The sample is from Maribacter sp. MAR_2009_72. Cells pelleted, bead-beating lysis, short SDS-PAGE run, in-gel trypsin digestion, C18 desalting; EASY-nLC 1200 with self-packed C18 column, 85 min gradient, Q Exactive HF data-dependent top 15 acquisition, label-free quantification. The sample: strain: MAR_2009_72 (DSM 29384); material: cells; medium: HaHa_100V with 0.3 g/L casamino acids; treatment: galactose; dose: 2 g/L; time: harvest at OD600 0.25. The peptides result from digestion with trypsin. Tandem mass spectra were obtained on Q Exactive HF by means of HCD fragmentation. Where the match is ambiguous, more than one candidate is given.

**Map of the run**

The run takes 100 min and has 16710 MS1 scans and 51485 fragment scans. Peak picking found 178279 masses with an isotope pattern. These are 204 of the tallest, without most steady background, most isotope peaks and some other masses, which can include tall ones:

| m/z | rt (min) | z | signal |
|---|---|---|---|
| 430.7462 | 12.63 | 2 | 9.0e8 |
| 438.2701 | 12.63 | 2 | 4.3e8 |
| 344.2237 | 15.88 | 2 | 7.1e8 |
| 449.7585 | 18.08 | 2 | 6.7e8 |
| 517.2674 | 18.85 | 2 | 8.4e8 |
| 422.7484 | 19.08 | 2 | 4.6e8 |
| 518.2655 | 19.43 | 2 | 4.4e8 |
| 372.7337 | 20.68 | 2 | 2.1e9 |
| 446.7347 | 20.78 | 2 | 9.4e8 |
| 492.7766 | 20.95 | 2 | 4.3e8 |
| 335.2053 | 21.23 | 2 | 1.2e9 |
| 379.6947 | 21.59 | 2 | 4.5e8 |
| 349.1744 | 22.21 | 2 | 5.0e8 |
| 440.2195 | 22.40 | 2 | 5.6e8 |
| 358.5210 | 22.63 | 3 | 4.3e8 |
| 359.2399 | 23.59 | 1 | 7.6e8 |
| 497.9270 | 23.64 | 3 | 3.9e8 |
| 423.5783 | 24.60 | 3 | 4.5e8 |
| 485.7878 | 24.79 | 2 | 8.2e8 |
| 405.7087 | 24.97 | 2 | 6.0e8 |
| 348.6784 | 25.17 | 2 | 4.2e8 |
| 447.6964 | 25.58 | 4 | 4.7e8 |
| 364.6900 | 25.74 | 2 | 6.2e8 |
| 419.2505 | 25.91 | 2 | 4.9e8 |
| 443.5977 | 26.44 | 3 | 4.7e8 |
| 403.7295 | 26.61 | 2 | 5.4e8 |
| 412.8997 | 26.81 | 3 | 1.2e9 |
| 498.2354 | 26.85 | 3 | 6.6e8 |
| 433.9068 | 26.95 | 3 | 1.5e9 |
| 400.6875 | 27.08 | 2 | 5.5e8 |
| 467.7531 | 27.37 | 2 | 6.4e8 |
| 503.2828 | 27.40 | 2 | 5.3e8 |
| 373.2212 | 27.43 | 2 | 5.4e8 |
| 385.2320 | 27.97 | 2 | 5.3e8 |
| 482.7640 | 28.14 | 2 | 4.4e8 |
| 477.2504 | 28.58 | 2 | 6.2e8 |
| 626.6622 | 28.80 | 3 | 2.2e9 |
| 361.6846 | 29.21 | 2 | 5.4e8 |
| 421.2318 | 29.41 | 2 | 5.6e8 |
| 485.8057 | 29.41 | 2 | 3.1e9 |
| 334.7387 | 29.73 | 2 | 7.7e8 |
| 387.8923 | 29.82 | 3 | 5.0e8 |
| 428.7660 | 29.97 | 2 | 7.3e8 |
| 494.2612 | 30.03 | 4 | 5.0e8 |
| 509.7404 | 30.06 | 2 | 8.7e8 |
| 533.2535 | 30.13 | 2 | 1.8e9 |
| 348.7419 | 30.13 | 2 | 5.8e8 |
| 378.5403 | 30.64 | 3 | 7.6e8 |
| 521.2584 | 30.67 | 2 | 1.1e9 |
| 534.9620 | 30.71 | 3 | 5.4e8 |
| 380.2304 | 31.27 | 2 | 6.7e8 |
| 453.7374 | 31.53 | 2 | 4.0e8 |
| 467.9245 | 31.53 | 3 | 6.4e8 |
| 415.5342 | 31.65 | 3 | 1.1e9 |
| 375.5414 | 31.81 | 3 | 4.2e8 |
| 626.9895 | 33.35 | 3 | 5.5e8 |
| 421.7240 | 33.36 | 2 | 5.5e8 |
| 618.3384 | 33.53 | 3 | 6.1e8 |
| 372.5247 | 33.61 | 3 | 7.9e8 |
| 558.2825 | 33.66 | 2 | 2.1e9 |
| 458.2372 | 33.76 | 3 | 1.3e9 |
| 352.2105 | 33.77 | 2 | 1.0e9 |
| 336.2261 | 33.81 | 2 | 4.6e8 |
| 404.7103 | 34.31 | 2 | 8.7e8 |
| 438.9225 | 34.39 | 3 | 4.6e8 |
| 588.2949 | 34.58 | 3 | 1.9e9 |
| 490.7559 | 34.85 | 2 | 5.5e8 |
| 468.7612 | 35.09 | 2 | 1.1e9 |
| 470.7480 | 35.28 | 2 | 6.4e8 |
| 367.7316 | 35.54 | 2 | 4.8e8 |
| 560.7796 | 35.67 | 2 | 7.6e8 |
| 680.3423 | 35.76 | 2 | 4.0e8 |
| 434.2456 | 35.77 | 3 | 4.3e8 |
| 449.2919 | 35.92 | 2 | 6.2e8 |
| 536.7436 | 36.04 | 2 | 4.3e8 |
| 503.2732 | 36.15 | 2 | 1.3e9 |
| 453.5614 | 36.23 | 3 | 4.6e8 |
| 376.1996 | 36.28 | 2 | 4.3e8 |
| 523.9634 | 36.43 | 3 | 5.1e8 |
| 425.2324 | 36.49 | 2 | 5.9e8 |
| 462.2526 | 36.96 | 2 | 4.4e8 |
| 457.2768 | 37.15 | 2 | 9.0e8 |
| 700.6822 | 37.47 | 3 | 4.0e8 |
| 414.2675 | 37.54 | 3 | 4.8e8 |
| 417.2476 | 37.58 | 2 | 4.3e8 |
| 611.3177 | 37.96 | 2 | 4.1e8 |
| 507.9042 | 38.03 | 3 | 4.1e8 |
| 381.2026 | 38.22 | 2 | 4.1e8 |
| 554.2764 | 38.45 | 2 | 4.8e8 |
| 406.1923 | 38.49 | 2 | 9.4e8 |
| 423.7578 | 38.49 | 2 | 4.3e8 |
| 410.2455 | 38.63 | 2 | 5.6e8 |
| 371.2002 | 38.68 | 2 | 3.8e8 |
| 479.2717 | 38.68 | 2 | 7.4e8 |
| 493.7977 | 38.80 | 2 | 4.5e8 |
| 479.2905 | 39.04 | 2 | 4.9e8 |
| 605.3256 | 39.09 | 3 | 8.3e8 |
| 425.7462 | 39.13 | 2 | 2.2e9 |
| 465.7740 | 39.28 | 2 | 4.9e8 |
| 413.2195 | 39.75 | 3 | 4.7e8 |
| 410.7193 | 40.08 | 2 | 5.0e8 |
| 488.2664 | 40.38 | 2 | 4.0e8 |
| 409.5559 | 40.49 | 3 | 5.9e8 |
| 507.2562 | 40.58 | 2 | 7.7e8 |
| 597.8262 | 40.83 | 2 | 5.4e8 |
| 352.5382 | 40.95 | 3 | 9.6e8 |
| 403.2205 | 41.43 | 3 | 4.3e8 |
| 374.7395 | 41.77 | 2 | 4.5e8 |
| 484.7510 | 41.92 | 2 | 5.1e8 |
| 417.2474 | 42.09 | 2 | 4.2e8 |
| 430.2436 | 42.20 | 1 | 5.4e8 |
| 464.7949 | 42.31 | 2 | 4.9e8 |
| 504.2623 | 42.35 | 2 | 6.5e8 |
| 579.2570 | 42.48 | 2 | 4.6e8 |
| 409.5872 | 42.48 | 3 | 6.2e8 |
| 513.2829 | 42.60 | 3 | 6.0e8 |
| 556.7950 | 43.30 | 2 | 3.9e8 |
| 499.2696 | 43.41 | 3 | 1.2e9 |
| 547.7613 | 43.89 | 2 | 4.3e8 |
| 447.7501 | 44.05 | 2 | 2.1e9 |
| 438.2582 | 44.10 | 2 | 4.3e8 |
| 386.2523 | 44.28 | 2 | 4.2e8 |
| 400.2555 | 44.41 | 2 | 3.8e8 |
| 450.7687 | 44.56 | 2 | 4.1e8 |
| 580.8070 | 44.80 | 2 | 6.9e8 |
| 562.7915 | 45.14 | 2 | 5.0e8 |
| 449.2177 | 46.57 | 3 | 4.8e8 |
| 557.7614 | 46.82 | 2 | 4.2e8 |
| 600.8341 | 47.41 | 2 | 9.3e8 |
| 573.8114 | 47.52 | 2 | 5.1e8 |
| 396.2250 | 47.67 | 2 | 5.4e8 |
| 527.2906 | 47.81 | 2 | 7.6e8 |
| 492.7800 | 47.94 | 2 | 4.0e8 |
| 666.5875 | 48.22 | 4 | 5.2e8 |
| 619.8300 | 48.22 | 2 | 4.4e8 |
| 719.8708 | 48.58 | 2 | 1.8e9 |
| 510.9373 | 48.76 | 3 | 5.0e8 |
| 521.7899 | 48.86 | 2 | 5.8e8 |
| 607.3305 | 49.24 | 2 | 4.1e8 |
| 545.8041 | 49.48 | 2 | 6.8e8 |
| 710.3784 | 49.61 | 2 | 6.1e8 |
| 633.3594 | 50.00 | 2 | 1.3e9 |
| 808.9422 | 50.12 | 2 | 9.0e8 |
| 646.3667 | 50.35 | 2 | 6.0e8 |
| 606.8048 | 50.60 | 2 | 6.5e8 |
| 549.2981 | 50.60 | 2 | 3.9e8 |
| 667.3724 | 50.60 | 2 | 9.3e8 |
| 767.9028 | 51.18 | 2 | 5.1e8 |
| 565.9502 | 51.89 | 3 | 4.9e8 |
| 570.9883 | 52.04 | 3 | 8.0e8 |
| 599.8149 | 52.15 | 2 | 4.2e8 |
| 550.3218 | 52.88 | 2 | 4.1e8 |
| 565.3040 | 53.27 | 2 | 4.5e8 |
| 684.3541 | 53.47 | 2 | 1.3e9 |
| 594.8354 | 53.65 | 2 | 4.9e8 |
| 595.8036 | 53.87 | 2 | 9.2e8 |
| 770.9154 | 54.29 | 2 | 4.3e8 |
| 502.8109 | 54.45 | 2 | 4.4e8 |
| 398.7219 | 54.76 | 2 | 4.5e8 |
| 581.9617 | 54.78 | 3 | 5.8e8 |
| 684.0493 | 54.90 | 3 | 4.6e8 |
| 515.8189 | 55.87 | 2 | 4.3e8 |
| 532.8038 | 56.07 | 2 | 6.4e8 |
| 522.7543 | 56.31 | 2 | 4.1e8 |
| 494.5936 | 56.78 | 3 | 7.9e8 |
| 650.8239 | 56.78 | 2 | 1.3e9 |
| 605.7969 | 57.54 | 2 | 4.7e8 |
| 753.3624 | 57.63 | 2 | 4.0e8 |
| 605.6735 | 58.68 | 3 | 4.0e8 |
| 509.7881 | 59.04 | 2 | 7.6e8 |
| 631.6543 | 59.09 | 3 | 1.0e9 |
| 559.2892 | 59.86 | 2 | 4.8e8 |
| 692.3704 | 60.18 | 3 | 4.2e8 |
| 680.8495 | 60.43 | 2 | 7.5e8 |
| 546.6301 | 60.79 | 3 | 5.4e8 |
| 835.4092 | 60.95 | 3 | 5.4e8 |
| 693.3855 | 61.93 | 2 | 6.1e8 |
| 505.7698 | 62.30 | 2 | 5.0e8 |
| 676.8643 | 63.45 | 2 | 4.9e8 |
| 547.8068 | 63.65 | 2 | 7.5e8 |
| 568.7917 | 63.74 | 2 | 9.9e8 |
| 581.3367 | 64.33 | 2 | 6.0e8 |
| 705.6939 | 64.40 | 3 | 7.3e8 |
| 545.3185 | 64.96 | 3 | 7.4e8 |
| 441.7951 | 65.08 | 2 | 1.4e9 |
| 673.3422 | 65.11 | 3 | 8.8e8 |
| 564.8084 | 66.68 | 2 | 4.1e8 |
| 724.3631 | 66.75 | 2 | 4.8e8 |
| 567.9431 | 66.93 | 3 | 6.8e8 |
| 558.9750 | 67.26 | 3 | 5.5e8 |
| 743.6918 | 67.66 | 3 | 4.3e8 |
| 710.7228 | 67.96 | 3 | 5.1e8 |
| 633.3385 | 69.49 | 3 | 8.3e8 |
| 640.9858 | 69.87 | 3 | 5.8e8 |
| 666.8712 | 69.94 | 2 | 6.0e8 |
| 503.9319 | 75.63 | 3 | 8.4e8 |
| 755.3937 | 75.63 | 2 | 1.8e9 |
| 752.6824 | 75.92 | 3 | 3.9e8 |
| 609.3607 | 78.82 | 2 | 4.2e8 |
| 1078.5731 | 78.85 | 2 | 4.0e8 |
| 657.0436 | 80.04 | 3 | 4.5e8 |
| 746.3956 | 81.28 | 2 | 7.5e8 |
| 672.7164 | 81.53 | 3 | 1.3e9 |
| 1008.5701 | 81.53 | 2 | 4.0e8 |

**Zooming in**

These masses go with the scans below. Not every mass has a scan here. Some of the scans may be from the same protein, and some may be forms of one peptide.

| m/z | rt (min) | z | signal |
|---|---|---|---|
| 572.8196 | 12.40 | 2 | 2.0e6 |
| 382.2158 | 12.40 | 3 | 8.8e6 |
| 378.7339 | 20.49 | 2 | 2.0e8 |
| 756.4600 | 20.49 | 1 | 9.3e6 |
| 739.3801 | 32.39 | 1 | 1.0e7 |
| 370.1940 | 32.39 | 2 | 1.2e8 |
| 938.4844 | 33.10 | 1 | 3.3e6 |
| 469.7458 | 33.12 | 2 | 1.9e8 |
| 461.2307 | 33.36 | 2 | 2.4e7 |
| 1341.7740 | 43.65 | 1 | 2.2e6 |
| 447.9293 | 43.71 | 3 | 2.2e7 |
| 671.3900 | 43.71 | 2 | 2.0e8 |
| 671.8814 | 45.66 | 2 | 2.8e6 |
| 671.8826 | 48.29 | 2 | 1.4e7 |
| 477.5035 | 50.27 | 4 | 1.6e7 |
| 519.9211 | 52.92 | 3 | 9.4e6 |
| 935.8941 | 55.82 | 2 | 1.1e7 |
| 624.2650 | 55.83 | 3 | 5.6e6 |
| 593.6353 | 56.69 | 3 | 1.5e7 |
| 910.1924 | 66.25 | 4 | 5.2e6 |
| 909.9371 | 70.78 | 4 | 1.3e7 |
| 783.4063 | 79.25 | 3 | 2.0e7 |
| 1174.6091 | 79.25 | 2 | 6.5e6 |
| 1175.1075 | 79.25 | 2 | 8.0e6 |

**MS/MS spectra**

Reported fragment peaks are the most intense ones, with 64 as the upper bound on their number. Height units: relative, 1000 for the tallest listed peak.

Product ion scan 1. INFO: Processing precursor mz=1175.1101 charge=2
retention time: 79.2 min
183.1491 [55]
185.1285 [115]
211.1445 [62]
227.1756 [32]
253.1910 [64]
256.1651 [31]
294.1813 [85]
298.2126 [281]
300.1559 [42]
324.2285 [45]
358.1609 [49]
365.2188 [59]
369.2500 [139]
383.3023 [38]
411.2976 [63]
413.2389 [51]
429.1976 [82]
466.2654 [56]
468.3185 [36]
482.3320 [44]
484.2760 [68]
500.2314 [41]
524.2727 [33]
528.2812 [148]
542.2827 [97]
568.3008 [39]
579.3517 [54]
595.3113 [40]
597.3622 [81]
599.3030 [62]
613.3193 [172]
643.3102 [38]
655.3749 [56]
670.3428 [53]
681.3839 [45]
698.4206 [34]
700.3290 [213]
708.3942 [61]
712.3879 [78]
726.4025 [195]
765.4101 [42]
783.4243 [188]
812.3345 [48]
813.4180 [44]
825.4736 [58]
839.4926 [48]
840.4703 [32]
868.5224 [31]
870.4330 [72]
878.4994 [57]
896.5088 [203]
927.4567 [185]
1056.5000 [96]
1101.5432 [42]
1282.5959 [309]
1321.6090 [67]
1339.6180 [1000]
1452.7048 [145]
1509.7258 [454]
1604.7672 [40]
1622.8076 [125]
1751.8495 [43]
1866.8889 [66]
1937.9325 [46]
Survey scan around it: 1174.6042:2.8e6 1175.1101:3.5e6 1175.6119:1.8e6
Sequence: LAILADELGIGPEEGGIGDYAFK via the M+1 peak
Confidence: 99%
Ion assignments:
y2 294.1813
y3 365.2188
y4 528.2812
y5 643.3102
y6 700.3290
y7 813.4180
y8 870.4330
y9 927.4567
y10 1056.5000
y12 1282.5959
y13 1339.6180
y14 1452.7048
y15 1509.7258
y16 1622.8076
y17 1751.8495
y18 1866.8889
y19 1937.9325
b2 185.1285
b3 298.2126
b4 411.2976
b5 482.3320
b6 597.3622
b7 726.4025
b8 839.4926
b9 896.5088
y13-H2O 1321.6090
b6-H2O 579.3517
b7-H2O 708.3942
b9-H2O 878.4994
a4 383.3023
int(IL) 227.1756
int(LAD) 300.1559
int(DEL) 358.1609
int(AILA) 369.2500
int(ILAD) 413.2389
int(LADE) 429.1976

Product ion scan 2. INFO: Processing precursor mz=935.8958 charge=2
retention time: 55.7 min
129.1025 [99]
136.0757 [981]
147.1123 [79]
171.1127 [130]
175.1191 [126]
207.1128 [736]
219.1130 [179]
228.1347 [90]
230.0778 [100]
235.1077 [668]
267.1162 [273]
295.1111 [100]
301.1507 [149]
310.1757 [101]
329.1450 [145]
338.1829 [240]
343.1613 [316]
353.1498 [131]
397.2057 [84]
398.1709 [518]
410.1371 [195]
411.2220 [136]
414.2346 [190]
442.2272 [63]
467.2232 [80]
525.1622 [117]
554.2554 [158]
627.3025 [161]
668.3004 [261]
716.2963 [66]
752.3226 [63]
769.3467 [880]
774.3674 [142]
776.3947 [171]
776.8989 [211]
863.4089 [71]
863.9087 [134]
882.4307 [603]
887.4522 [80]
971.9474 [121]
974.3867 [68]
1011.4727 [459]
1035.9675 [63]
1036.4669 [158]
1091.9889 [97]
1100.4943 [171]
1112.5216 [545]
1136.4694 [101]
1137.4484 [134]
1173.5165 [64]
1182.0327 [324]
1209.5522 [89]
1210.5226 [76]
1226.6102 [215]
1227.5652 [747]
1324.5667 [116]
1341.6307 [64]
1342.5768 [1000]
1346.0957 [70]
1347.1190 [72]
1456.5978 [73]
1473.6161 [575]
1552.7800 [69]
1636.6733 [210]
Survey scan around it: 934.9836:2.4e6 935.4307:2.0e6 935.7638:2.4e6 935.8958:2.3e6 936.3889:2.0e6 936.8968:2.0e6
Sequence: SFYMDDTEITNSEYR
Confidence: 99%
Ion assignments:
y1 175.1191
y2 338.1829
y3 467.2232
y4 554.2554
y5 668.3004
y6 769.3467
y7 882.4307
y8 1011.4727
y9 1112.5216
y11 1342.5768
y12 1473.6161
y13 1636.6733
b2 235.1077
b3 398.1709
y6-NH3 752.3226
y10-NH3 1210.5226
y11-H2O 1324.5667
y12-NH3 1456.5978
a2 207.1128
int(YM-CO) 267.1162
int(YM) 295.1111
int(YMD) 410.1371
int(YMDD) 525.1622
imm Y 136.0757

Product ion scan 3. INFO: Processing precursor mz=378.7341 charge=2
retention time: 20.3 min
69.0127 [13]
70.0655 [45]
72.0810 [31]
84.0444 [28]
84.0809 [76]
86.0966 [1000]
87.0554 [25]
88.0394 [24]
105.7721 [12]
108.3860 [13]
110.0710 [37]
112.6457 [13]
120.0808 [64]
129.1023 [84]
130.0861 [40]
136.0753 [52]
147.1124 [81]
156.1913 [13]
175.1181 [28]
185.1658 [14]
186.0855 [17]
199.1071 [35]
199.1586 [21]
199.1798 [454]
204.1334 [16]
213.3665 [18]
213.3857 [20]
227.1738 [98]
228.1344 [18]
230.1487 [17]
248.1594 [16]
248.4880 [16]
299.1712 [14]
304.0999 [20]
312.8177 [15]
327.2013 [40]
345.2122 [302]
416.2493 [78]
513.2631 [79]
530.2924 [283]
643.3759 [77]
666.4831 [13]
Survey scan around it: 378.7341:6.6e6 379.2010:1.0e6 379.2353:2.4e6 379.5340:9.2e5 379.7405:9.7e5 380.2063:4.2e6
Sequence: LLNAPTK
Confidence: 99%
Ion assignments:
y1 147.1124
y2 248.1594
y3 345.2122
y4 416.2493
y5 530.2924
y6 643.3759
b2 227.1738
y1-H2O 129.1023
y1-NH3 130.0861
y2-H2O 230.1487
y3-H2O 327.2013
y5-NH3 513.2631
a2 199.1798
int(NA) 186.0855
int(PT) 199.1071
int(LN) 228.1344
int(LNA) 299.1712
imm P 70.0655
imm K-NH3 84.0809
imm L/I 86.0966
imm N 87.0554

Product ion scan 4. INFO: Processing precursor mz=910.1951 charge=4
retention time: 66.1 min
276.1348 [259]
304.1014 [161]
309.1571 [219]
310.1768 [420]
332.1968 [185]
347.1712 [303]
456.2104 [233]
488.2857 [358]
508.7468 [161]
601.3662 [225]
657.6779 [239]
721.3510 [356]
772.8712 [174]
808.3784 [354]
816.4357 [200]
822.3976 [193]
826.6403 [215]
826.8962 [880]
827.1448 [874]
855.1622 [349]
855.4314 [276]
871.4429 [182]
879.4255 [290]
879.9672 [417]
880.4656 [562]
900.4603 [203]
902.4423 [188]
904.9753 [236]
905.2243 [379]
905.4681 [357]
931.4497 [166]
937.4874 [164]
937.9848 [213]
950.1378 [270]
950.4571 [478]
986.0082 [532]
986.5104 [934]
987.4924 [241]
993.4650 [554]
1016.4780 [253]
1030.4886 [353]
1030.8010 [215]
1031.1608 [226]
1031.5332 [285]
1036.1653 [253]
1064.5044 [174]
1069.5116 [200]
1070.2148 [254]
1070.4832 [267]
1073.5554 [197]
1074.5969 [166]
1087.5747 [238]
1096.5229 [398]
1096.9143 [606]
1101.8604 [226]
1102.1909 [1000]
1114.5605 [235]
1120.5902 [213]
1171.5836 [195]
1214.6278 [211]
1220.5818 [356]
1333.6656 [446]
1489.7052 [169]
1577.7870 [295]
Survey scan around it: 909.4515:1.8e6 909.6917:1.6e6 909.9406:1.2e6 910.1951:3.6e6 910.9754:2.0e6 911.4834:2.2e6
Sequence: AFIPTQEGSSLYIRPFMFASGNGFHASPANEYK via the M+3 peak
Confidence: 50%
Alternative assignments: AFIPTQEGSSLYIRPFMFASGN(+0.98)GFHASPANEYK via the M+2 peak (confidence 35%)
Ion assignments under the best match:
y2 310.1768
y6 721.3510
y7 808.3784
y8 879.4255
y9 1016.4780
y9²⁺ 508.7468
y11 1220.5818
y26³⁺ 950.1378
y29³⁺ 1069.5116
y30³⁺ 1101.8604
b3 332.1968
b9 931.4497
b11-NH3 1114.5605
y30³⁺ iso1 1102.1909

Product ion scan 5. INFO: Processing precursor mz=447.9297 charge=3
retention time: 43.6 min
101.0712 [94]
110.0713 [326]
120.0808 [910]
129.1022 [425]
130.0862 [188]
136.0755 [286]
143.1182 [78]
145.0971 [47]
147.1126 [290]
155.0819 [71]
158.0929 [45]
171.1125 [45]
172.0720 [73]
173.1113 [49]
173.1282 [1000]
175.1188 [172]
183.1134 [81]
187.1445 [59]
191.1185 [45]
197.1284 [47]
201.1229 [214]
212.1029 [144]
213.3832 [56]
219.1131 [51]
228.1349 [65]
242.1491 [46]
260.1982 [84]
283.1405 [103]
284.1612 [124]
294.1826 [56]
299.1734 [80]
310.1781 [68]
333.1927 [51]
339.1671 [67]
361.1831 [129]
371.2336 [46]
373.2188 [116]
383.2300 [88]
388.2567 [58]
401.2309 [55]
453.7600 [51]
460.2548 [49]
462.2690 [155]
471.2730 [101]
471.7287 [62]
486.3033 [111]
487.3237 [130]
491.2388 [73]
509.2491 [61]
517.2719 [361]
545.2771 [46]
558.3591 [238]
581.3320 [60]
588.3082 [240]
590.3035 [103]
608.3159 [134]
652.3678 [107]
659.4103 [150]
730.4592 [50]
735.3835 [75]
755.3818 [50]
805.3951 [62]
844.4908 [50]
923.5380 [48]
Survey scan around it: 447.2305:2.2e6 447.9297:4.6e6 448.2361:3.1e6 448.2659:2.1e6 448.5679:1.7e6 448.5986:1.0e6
Sequence: SLTVPNATAVQIK
Confidence: 99%
Ion assignments:
y1 147.1126
y2 260.1982
y3 388.2567
y4 487.3237
y5 558.3591
y6 659.4103
y7 730.4592
y8 844.4908
y9²⁺ 471.2730
b2 201.1229
y1-H2O 129.1022
y1-NH3 130.0862
y3-NH3 371.2336
y9-H2O 923.5380
y9-H2O²⁺ 462.2690
b2-H2O 183.1134
b3-H2O 284.1612
b4-H2O 383.2300
a2 173.1282
int(PNA) 283.1405
int(AVQ) 299.1734
imm Q 101.0712

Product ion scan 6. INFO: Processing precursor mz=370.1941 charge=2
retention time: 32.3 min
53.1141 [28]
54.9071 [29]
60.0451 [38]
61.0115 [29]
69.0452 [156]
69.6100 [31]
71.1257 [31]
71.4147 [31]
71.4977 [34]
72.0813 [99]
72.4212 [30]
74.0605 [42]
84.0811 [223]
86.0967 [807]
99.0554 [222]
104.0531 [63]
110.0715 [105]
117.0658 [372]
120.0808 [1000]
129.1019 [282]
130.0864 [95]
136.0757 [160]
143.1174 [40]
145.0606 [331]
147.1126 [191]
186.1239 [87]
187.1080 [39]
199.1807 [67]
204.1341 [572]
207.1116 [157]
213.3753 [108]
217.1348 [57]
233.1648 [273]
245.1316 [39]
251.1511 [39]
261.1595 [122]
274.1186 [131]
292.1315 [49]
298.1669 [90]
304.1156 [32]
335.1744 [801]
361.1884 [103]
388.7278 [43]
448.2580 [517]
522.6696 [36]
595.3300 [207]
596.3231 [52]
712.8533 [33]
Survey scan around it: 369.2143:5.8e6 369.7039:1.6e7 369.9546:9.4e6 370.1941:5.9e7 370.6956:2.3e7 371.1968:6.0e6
Sequence: GSFIMGK
Confidence: 99%
Ion assignments:
y1 147.1126
y2 204.1341
y3 335.1744
y4 448.2580
y5 595.3300
y5²⁺ 298.1669
b2 145.0606
b3 292.1315
y1-H2O 129.1019
y1-NH3 130.0864
y2-H2O 186.1239
y2-NH3 187.1080
b3-H2O 274.1186
a2 117.0658
prec-H2O²⁺ 361.1884
int(IM-CO) 217.1348
int(FI-CO) 233.1648
int(IM) 245.1316
int(FI) 261.1595
imm S 60.0451
imm K-NH3 84.0811
imm L/I 86.0967
imm M 104.0531
imm F 120.0808

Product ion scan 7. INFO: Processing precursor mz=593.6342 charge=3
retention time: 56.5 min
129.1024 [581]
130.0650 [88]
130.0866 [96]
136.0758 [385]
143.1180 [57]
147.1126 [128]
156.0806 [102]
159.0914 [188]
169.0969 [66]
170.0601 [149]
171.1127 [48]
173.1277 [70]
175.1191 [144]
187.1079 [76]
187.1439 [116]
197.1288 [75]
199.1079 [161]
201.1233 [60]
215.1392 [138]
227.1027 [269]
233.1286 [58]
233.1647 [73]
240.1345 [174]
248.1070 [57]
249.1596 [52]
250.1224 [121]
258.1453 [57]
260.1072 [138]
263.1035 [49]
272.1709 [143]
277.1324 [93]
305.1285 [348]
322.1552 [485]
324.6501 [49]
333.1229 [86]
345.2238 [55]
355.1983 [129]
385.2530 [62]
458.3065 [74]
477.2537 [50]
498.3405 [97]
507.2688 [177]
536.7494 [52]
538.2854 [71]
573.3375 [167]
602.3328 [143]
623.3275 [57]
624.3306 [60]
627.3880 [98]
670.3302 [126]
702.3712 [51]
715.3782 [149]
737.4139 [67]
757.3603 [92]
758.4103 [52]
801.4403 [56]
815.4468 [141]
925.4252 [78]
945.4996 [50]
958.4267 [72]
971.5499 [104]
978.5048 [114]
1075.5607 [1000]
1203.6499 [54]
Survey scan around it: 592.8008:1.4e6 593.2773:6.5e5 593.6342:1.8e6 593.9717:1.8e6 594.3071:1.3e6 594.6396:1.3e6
Sequence: WYPEKPYGMELIPR
Confidence: 99%
Ion assignments:
y1 175.1191
y2 272.1709
y3 385.2530
y4 498.3405
y5 627.3880
y6 758.4103
y7 815.4468
y8 978.5048
y9 1075.5607
y9²⁺ 538.2854
y10 1203.6499
y10²⁺ 602.3328
y12²⁺ 715.3782
y12³⁺ 477.2537
a2 322.1552
int(PEK) 355.1983
imm Y 136.0758
imm W 159.0914

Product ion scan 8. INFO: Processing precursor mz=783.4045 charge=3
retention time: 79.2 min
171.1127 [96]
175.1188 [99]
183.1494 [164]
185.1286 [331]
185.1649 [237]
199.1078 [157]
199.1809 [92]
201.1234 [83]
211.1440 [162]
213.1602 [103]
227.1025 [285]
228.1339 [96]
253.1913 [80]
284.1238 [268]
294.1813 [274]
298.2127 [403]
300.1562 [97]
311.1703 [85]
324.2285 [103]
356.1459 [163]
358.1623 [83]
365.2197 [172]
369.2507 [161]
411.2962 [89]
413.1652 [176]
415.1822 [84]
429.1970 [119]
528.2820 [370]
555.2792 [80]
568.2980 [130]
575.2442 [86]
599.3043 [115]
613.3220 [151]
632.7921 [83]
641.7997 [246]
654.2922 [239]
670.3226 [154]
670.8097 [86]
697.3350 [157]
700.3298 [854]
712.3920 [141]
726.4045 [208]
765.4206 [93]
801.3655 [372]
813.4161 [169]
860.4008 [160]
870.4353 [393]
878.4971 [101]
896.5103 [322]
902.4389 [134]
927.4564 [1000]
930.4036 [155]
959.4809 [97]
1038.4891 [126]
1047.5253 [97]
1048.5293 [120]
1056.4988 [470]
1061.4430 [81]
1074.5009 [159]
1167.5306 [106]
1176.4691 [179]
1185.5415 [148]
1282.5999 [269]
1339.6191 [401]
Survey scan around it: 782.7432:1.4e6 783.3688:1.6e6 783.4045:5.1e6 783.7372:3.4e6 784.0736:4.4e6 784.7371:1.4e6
Sequence: LAILADELGIGPEEGGIGDYAFK
Confidence: 99%
Ion assignments:
y2 294.1813
y3 365.2197
y4 528.2820
y6 700.3298
y7 813.4161
y8 870.4353
y9 927.4564
y10 1056.4988
y11 1185.5415
y12 1282.5999
y12²⁺ 641.7997
y13 1339.6191
b2 185.1286
b3 298.2127
b4 411.2962
b7 726.4045
b9 896.5103
y10-H2O 1038.4891
y11-H2O 1167.5306
y12-H2O²⁺ 632.7921
b9-H2O 878.4971
int(LG) 171.1127
int(PE-CO) 199.1078
int(PE) 227.1025
int(GIG) 228.1339
int(GPE) 284.1238
int(LAD) 300.1562
int(PEE) 356.1459
int(DEL) 358.1623
int(AILA) 369.2507
int(GPEE) 413.1652
int(DELG) 415.1822
int(LADE) 429.1970

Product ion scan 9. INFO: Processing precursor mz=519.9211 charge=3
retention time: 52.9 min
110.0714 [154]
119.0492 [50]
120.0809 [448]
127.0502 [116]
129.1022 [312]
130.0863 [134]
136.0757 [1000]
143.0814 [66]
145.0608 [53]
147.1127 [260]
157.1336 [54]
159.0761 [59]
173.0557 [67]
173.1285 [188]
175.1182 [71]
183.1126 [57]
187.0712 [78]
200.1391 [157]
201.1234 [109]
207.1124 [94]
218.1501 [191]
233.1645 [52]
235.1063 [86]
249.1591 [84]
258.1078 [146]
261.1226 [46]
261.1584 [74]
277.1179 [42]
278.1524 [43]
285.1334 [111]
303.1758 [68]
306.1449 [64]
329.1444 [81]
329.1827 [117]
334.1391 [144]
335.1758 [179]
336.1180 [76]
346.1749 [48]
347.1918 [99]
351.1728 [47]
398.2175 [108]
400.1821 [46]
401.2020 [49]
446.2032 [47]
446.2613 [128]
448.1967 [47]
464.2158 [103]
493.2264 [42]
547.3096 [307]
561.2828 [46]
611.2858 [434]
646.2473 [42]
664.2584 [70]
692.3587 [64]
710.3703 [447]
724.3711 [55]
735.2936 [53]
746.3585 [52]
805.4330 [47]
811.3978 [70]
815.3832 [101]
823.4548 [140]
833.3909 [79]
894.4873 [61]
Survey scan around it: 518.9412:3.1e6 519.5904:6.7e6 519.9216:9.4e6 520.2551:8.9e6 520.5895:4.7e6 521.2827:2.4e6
Sequence: GDYAADAALYTVEAK
Confidence: 99%
Ion assignments:
y1 147.1127
y2 218.1501
y3 347.1918
y4 446.2613
y5 547.3096
y6 710.3703
y7 823.4548
y8 894.4873
b2 173.0557
b3 336.1180
b7 664.2584
b8 735.2936
y1-H2O 129.1022
y1-NH3 130.0863
y2-H2O 200.1391
y2-NH3 201.1234
y3-H2O 329.1827
y6-H2O 692.3587
b7-H2O 646.2473
a2 145.0608
int(AA) 143.0814
int(AD-CO) 159.0761
int(AD) 187.0712
int(YA-CO) 207.1124
int(YA) 235.1063
int(AAD) 258.1078
int(YAA) 306.1449
int(AADA) 329.1444
int(TVEA) 401.2020
int(YTVE) 493.2264
imm Y 136.0757
Apparently also in the isolation window: IFHYGQSIFEGMK/3 at m/z 519.59, with b2 261.1584, y2 278.1524, y3 335.1758, b3 398.2175, y4 464.2158, b4 561.2828, y5 611.2858, y6 724.3711, b6 746.3585, y7 811.3978, b7 833.3909

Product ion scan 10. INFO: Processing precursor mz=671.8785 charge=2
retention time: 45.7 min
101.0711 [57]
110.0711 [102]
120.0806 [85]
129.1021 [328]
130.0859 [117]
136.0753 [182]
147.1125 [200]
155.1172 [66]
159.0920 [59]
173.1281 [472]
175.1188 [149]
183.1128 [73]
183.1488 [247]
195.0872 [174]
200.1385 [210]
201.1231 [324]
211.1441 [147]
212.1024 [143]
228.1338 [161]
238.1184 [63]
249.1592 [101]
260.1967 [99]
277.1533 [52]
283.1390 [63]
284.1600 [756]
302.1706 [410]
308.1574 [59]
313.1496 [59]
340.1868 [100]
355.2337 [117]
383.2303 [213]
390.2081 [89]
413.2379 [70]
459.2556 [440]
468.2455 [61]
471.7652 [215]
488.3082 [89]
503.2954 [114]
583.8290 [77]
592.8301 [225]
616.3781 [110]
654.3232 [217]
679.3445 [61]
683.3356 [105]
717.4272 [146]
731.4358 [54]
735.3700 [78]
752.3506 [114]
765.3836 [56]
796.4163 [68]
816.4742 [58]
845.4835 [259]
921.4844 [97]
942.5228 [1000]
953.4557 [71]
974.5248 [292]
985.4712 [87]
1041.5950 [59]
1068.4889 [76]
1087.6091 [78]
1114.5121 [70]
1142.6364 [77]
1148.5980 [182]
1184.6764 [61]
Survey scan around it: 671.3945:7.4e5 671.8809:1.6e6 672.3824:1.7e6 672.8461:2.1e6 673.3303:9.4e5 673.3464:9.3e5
Against scan 5, this peptide measures about 0.98 Da heavier. The peaks in common include that scan's b2, y1 and y2. Moved by the same mass, divided by the ion's charge: that scan's y4 to 488.3082, y7 to 731.4358, y9²⁺ to 471.7652.
Sequence: SLTVPNATAVQ(+0.98)IK
Confidence: 95%
Ion assignments:
y1 147.1125
y2 260.1967
y4 488.3082
y7 731.4358
y9 942.5228
y9²⁺ 471.7652
y10 1041.5950
y11 1142.6364
b2 201.1231
b3 302.1706
y1-H2O 129.1021
y1-NH3 130.0859
b2-H2O 183.1128
b3-H2O 284.1600
b4-H2O 383.2303
a2 173.1281
int(PN) 212.1024
int(PNA) 283.1390
int(AVQ(+0.98)I) 413.2379

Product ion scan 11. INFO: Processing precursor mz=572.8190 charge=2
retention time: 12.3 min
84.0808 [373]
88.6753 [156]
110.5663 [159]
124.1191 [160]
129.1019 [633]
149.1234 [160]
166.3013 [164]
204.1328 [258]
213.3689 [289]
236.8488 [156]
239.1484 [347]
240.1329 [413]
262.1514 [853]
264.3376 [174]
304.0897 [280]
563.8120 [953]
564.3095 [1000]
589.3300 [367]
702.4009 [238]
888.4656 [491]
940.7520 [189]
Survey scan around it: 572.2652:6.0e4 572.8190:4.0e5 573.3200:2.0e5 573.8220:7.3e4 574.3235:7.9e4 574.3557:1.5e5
Sequence: QKGELTGVQGK
Confidence: 90%
Ion assignments:
y2 204.1328
y6 589.3300
y7 702.4009
y9 888.4656
y1-H2O 129.1019
b2-H2O 239.1484
b2-NH3 240.1329
prec-H2O²⁺ 563.8120
prec-NH3²⁺ 564.3095
imm K-NH3 84.0808

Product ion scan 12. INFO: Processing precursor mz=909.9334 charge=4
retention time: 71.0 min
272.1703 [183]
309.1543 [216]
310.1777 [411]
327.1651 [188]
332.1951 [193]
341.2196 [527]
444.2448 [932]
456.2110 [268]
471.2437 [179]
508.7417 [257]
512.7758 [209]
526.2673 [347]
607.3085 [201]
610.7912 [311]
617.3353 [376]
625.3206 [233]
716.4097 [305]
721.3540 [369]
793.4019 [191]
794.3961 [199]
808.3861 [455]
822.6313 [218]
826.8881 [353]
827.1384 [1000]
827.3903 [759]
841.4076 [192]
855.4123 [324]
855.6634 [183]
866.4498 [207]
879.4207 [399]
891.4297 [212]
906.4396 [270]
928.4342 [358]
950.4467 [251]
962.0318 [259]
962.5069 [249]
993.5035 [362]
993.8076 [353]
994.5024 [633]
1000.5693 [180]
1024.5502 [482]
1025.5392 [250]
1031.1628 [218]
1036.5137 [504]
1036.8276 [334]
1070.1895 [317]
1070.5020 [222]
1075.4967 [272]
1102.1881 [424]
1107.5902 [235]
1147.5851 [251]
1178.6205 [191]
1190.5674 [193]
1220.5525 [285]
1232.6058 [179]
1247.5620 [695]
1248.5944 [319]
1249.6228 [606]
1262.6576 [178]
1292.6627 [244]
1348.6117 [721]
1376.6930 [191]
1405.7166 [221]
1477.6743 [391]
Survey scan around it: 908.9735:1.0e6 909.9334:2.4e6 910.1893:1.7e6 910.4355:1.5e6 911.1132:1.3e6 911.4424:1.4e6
Sequence: AFIPTQEGSSLYIRPFMFASGN(+0.98)GFHASPANEYK via the M+1 peak
Confidence: 85%
Ion assignments:
y2 310.1777
y6 721.3540
y7 808.3861
y8 879.4207
y9²⁺ 508.7417
y11 1220.5525
y11²⁺ 610.7912
y26³⁺ 950.4467
y30³⁺ 1102.1881
y30⁴⁺ 826.8881
b3 332.1951
b8-NH3 827.3903
y30⁴⁺ iso1 827.1384

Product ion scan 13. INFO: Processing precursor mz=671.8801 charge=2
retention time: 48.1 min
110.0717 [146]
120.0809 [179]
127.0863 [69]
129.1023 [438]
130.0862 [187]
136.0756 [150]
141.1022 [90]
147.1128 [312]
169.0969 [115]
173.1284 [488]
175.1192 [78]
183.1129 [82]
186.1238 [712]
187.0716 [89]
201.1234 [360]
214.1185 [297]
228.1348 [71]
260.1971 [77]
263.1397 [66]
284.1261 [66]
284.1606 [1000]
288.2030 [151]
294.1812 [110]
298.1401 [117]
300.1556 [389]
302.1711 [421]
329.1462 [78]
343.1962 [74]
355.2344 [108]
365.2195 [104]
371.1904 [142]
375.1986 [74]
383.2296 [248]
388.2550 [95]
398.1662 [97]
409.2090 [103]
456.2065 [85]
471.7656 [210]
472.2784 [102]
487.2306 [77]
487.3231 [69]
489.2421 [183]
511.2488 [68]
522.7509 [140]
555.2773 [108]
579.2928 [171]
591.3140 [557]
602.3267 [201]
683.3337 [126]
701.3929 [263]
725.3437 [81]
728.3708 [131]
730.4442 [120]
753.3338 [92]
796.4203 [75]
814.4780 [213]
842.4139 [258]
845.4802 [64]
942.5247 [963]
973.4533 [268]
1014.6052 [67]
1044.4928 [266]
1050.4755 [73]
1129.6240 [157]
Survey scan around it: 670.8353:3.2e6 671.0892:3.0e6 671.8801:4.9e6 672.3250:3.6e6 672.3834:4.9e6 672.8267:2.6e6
The same precursor as scan 10, but 2 min later. A modification may sit on another residue here, which would move the fragments between the two sites. The peaks in common include that scan's b2, b3, y1, y2, y9 and y9²⁺.
Sequence: SLTVPN(+0.98)ATAVQIK
Confidence: 99%
Ion assignments:
y1 147.1128
y2 260.1971
y3 388.2550
y4 487.3231
y7 730.4442
y8 845.4802
y9 942.5247
y9²⁺ 471.7656
b2 201.1234
b3 302.1711
y1-H2O 129.1023
y1-NH3 130.0862
b2-H2O 183.1129
b3-H2O 284.1606
b4-H2O 383.2296
a2 173.1284
int(PN(+0.98)A) 284.1261
int(ATAV) 343.1962
int(PN(+0.98)ATA) 456.2065
int(PN(+0.98)ATAV) 555.2773

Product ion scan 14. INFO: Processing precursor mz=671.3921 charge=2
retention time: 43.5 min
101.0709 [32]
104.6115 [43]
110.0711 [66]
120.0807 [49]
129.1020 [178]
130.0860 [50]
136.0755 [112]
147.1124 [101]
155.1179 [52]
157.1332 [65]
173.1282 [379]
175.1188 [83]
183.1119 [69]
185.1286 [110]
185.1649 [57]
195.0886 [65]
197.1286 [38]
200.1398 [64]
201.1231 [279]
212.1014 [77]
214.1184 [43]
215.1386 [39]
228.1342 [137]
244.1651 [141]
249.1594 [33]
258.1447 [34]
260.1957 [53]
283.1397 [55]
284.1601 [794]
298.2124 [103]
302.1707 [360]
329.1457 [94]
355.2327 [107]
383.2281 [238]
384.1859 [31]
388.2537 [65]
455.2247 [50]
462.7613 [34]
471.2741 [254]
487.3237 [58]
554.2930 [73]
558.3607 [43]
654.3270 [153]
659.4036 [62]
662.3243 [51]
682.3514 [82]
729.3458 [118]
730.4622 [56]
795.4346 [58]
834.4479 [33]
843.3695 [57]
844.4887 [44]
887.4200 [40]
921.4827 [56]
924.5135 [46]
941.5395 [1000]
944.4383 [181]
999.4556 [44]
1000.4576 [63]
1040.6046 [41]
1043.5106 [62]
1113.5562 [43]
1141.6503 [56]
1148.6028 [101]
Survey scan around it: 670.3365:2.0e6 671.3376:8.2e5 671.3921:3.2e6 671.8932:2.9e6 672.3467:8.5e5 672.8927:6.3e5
The same neutral mass as scan 5, at another charge and at about the same time. The peaks in common include that scan's y1, y2, y3, y4, y5, y6, y8 and y9²⁺.
Sequence: SLTVPNATAVQIK
Confidence: 99%
Ion assignments:
y1 147.1124
y2 260.1957
y3 388.2537
y4 487.3237
y5 558.3607
y6 659.4036
y8 844.4887
y9 941.5395
y9²⁺ 471.2741
y10 1040.6046
y11 1141.6503
b2 201.1231
b3 302.1707
y1-H2O 129.1020
y1-NH3 130.0860
y9-NH3 924.5135
y9-NH3²⁺ 462.7613
b2-H2O 183.1119
b3-H2O 284.1601
b4-H2O 383.2281
a2 173.1282
int(VP) 197.1286
int(VQ-CO) 200.1398
int(PN) 212.1014
int(LT) 215.1386
int(VQ) 228.1342
int(PNA) 283.1397
int(PNAT) 384.1859
int(PNATA) 455.2247
int(PNATAV) 554.2930
imm Q 101.0709

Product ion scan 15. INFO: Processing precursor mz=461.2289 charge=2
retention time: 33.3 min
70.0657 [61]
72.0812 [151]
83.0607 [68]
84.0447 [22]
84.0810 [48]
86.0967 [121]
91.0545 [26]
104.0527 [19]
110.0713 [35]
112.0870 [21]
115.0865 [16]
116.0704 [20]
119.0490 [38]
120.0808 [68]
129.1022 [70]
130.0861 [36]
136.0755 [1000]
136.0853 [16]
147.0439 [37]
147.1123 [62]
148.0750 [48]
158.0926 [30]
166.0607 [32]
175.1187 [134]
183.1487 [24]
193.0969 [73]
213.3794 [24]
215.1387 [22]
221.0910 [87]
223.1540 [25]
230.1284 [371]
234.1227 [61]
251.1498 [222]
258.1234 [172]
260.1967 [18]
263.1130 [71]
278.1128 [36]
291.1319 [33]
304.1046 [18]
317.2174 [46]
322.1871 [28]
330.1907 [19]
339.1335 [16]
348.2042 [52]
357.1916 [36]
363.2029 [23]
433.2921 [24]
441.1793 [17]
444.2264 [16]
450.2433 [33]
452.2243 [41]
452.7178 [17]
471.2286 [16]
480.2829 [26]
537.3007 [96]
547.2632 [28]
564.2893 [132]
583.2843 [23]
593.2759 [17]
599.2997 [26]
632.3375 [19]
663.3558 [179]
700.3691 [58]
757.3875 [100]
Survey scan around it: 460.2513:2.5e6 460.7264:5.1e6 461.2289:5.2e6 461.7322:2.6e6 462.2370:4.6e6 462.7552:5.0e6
Sequence: (-17.03)-QFVNQFR
Confidence: 90%
Ion assignments:
y1 175.1187
y2 322.1871
y3 450.2433
y4 564.2893
y5 663.3558
y1-NH3 158.0926
y4-NH3 547.2632
a1 84.0447
prec-H2O²⁺ 452.2243
prec-NH3²⁺ 452.7178
imm V 72.0812
imm R-NH3 112.0870
imm F 120.0808

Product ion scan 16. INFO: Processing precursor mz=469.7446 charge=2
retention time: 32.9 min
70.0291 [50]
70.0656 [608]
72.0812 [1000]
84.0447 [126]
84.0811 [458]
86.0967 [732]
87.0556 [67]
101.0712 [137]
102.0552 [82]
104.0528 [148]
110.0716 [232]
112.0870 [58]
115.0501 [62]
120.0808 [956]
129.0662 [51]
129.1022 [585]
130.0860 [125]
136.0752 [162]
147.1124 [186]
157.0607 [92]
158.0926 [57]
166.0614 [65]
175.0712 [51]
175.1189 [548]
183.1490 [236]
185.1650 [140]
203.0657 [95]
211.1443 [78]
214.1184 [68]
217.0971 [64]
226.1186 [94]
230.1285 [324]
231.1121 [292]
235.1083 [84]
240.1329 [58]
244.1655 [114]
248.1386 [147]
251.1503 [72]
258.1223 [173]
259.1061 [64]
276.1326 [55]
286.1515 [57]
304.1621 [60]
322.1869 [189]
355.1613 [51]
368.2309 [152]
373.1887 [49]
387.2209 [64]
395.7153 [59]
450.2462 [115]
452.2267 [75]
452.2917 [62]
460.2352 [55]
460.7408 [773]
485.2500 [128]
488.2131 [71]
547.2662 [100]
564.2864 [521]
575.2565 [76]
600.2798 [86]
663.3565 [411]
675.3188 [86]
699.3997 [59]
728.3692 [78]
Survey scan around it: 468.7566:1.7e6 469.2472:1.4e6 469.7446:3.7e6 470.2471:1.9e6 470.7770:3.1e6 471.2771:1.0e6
Against scan 15, this peptide measures about 17.03 Da heavier. Shared peaks include that scan's y1, y2, y3, y4 and y5.
Sequence: QFVNQFR
Confidence: 99%
Ion assignments:
y1 175.1189
y2 322.1869
y3 450.2462
y4 564.2864
y5 663.3565
b2 276.1326
y1-NH3 158.0926
y4-NH3 547.2662
b2-H2O 258.1223
b2-NH3 259.1061
b5-NH3 600.2798
a1 101.0712
a2 248.1386
prec-H2O²⁺ 460.7408
int(VN) 214.1184
imm V 72.0812
imm Q-NH3 84.0447
imm N 87.0556
imm R-NH3 112.0870
imm F 120.0808

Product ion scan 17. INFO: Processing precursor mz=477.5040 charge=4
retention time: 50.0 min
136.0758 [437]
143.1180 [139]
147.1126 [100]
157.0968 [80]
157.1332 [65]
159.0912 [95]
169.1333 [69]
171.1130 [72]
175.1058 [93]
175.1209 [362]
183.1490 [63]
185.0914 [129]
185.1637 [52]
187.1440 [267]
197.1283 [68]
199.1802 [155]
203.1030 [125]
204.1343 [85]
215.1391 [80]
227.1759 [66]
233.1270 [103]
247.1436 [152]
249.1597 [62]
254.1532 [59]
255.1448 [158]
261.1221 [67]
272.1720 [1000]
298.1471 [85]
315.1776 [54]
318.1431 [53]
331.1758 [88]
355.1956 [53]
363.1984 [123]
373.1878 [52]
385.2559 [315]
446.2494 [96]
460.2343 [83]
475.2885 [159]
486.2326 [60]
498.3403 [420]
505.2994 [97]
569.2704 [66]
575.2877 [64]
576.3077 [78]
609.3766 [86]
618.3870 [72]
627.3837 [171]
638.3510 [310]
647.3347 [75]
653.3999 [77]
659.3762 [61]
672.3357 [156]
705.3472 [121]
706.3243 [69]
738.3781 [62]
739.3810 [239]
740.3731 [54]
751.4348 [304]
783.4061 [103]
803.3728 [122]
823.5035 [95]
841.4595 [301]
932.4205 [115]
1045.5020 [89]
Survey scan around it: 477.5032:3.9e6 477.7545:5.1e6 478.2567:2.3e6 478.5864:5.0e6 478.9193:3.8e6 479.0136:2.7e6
Compared with scan 7, the neutral mass is about 128.11 Da heavier. Recurring here: that scan's y1, y2, y3, y4 and y5.
Sequence: KWYPEKPYGMELIPR
Confidence: 99%
Ion assignments:
y1 175.1209
y2 272.1720
y3 385.2559
y4 498.3403
y5 627.3837
y2-NH3 255.1448
y5-H2O 609.3766
b3-H2O 460.2343
int(PYG) 318.1431
int(PEK) 355.1956
int(PEKPYG) 672.3357
imm Y 136.0758
imm W 159.0912

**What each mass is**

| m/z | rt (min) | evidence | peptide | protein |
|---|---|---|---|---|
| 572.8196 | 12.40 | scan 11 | QKGELTGVQGK | Protein involved in gliding motility GldK (A0A1H4JWI9) |
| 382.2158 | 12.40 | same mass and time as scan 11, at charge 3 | QKGELTGVQGK | Protein involved in gliding motility GldK (A0A1H4JWI9) |
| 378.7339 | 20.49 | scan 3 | LLNAPTK | Protein involved in gliding motility GldK (A0A1H4JWI9) |
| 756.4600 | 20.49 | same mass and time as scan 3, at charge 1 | LLNAPTK | Protein involved in gliding motility GldK (A0A1H4JWI9) |
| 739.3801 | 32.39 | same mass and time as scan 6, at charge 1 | GSFIMGK | Protein involved in gliding motility GldK (A0A1H4JWI9) |
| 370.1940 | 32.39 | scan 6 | GSFIMGK | Protein involved in gliding motility GldK (A0A1H4JWI9) |
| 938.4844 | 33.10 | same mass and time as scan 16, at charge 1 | QFVNQFR | Protein involved in gliding motility GldK (A0A1H4JWI9) |
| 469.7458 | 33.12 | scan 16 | QFVNQFR | Protein involved in gliding motility GldK (A0A1H4JWI9) |
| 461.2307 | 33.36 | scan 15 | (-17.03)-QFVNQFR | Protein involved in gliding motility GldK (A0A1H4JWI9) |
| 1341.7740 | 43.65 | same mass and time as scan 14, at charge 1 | SLTVPNATAVQIK | - |
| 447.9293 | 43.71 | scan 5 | SLTVPNATAVQIK | - |
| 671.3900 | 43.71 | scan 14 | SLTVPNATAVQIK | - |
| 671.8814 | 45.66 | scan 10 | SLTVPNATAVQ(+0.98)IK | - |
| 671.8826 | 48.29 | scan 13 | SLTVPN(+0.98)ATAVQIK | - |
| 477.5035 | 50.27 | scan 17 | KWYPEKPYGMELIPR | Protein involved in gliding motility GldK (A0A1H4JWI9) |
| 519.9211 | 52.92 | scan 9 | GDYAADAALYTVEAK | Protein involved in gliding motility GldK (A0A1H4JWI9) |
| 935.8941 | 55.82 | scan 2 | SFYMDDTEITNSEYR | Protein involved in gliding motility GldK (A0A1H4JWI9) |
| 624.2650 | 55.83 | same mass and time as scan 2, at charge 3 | SFYMDDTEITNSEYR | Protein involved in gliding motility GldK (A0A1H4JWI9) |
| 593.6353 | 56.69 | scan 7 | WYPEKPYGMELIPR | Protein involved in gliding motility GldK (A0A1H4JWI9) |
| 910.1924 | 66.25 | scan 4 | AFIPTQEGSSLYIRPFMFASGNGFHASPANEYK via the M+3 peak (uncertain) | - |
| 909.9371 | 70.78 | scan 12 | AFIPTQEGSSLYIRPFMFASGN(+0.98)GFHASPANEYK via the M+1 peak | - |
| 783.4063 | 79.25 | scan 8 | LAILADELGIGPEEGGIGDYAFK | Protein involved in gliding motility GldK (A0A1H4JWI9) |
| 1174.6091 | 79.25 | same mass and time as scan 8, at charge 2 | LAILADELGIGPEEGGIGDYAFK | Protein involved in gliding motility GldK (A0A1H4JWI9) |
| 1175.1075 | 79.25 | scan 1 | LAILADELGIGPEEGGIGDYAFK via the M+1 peak | Protein involved in gliding motility GldK (A0A1H4JWI9) |

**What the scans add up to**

- Scans 1, 2, 3, 6, 7, 8, 9, 11, 15, 16 and 17: 9 peptides of Protein involved in gliding motility GldK (SAMN05192540_0622, A0A1H4JWI9, Maribacter dokdonensis). These scans cover residues 22-54, 62-68, 74-88, 103-125, 297-303 and 346-360 of its 454 residues.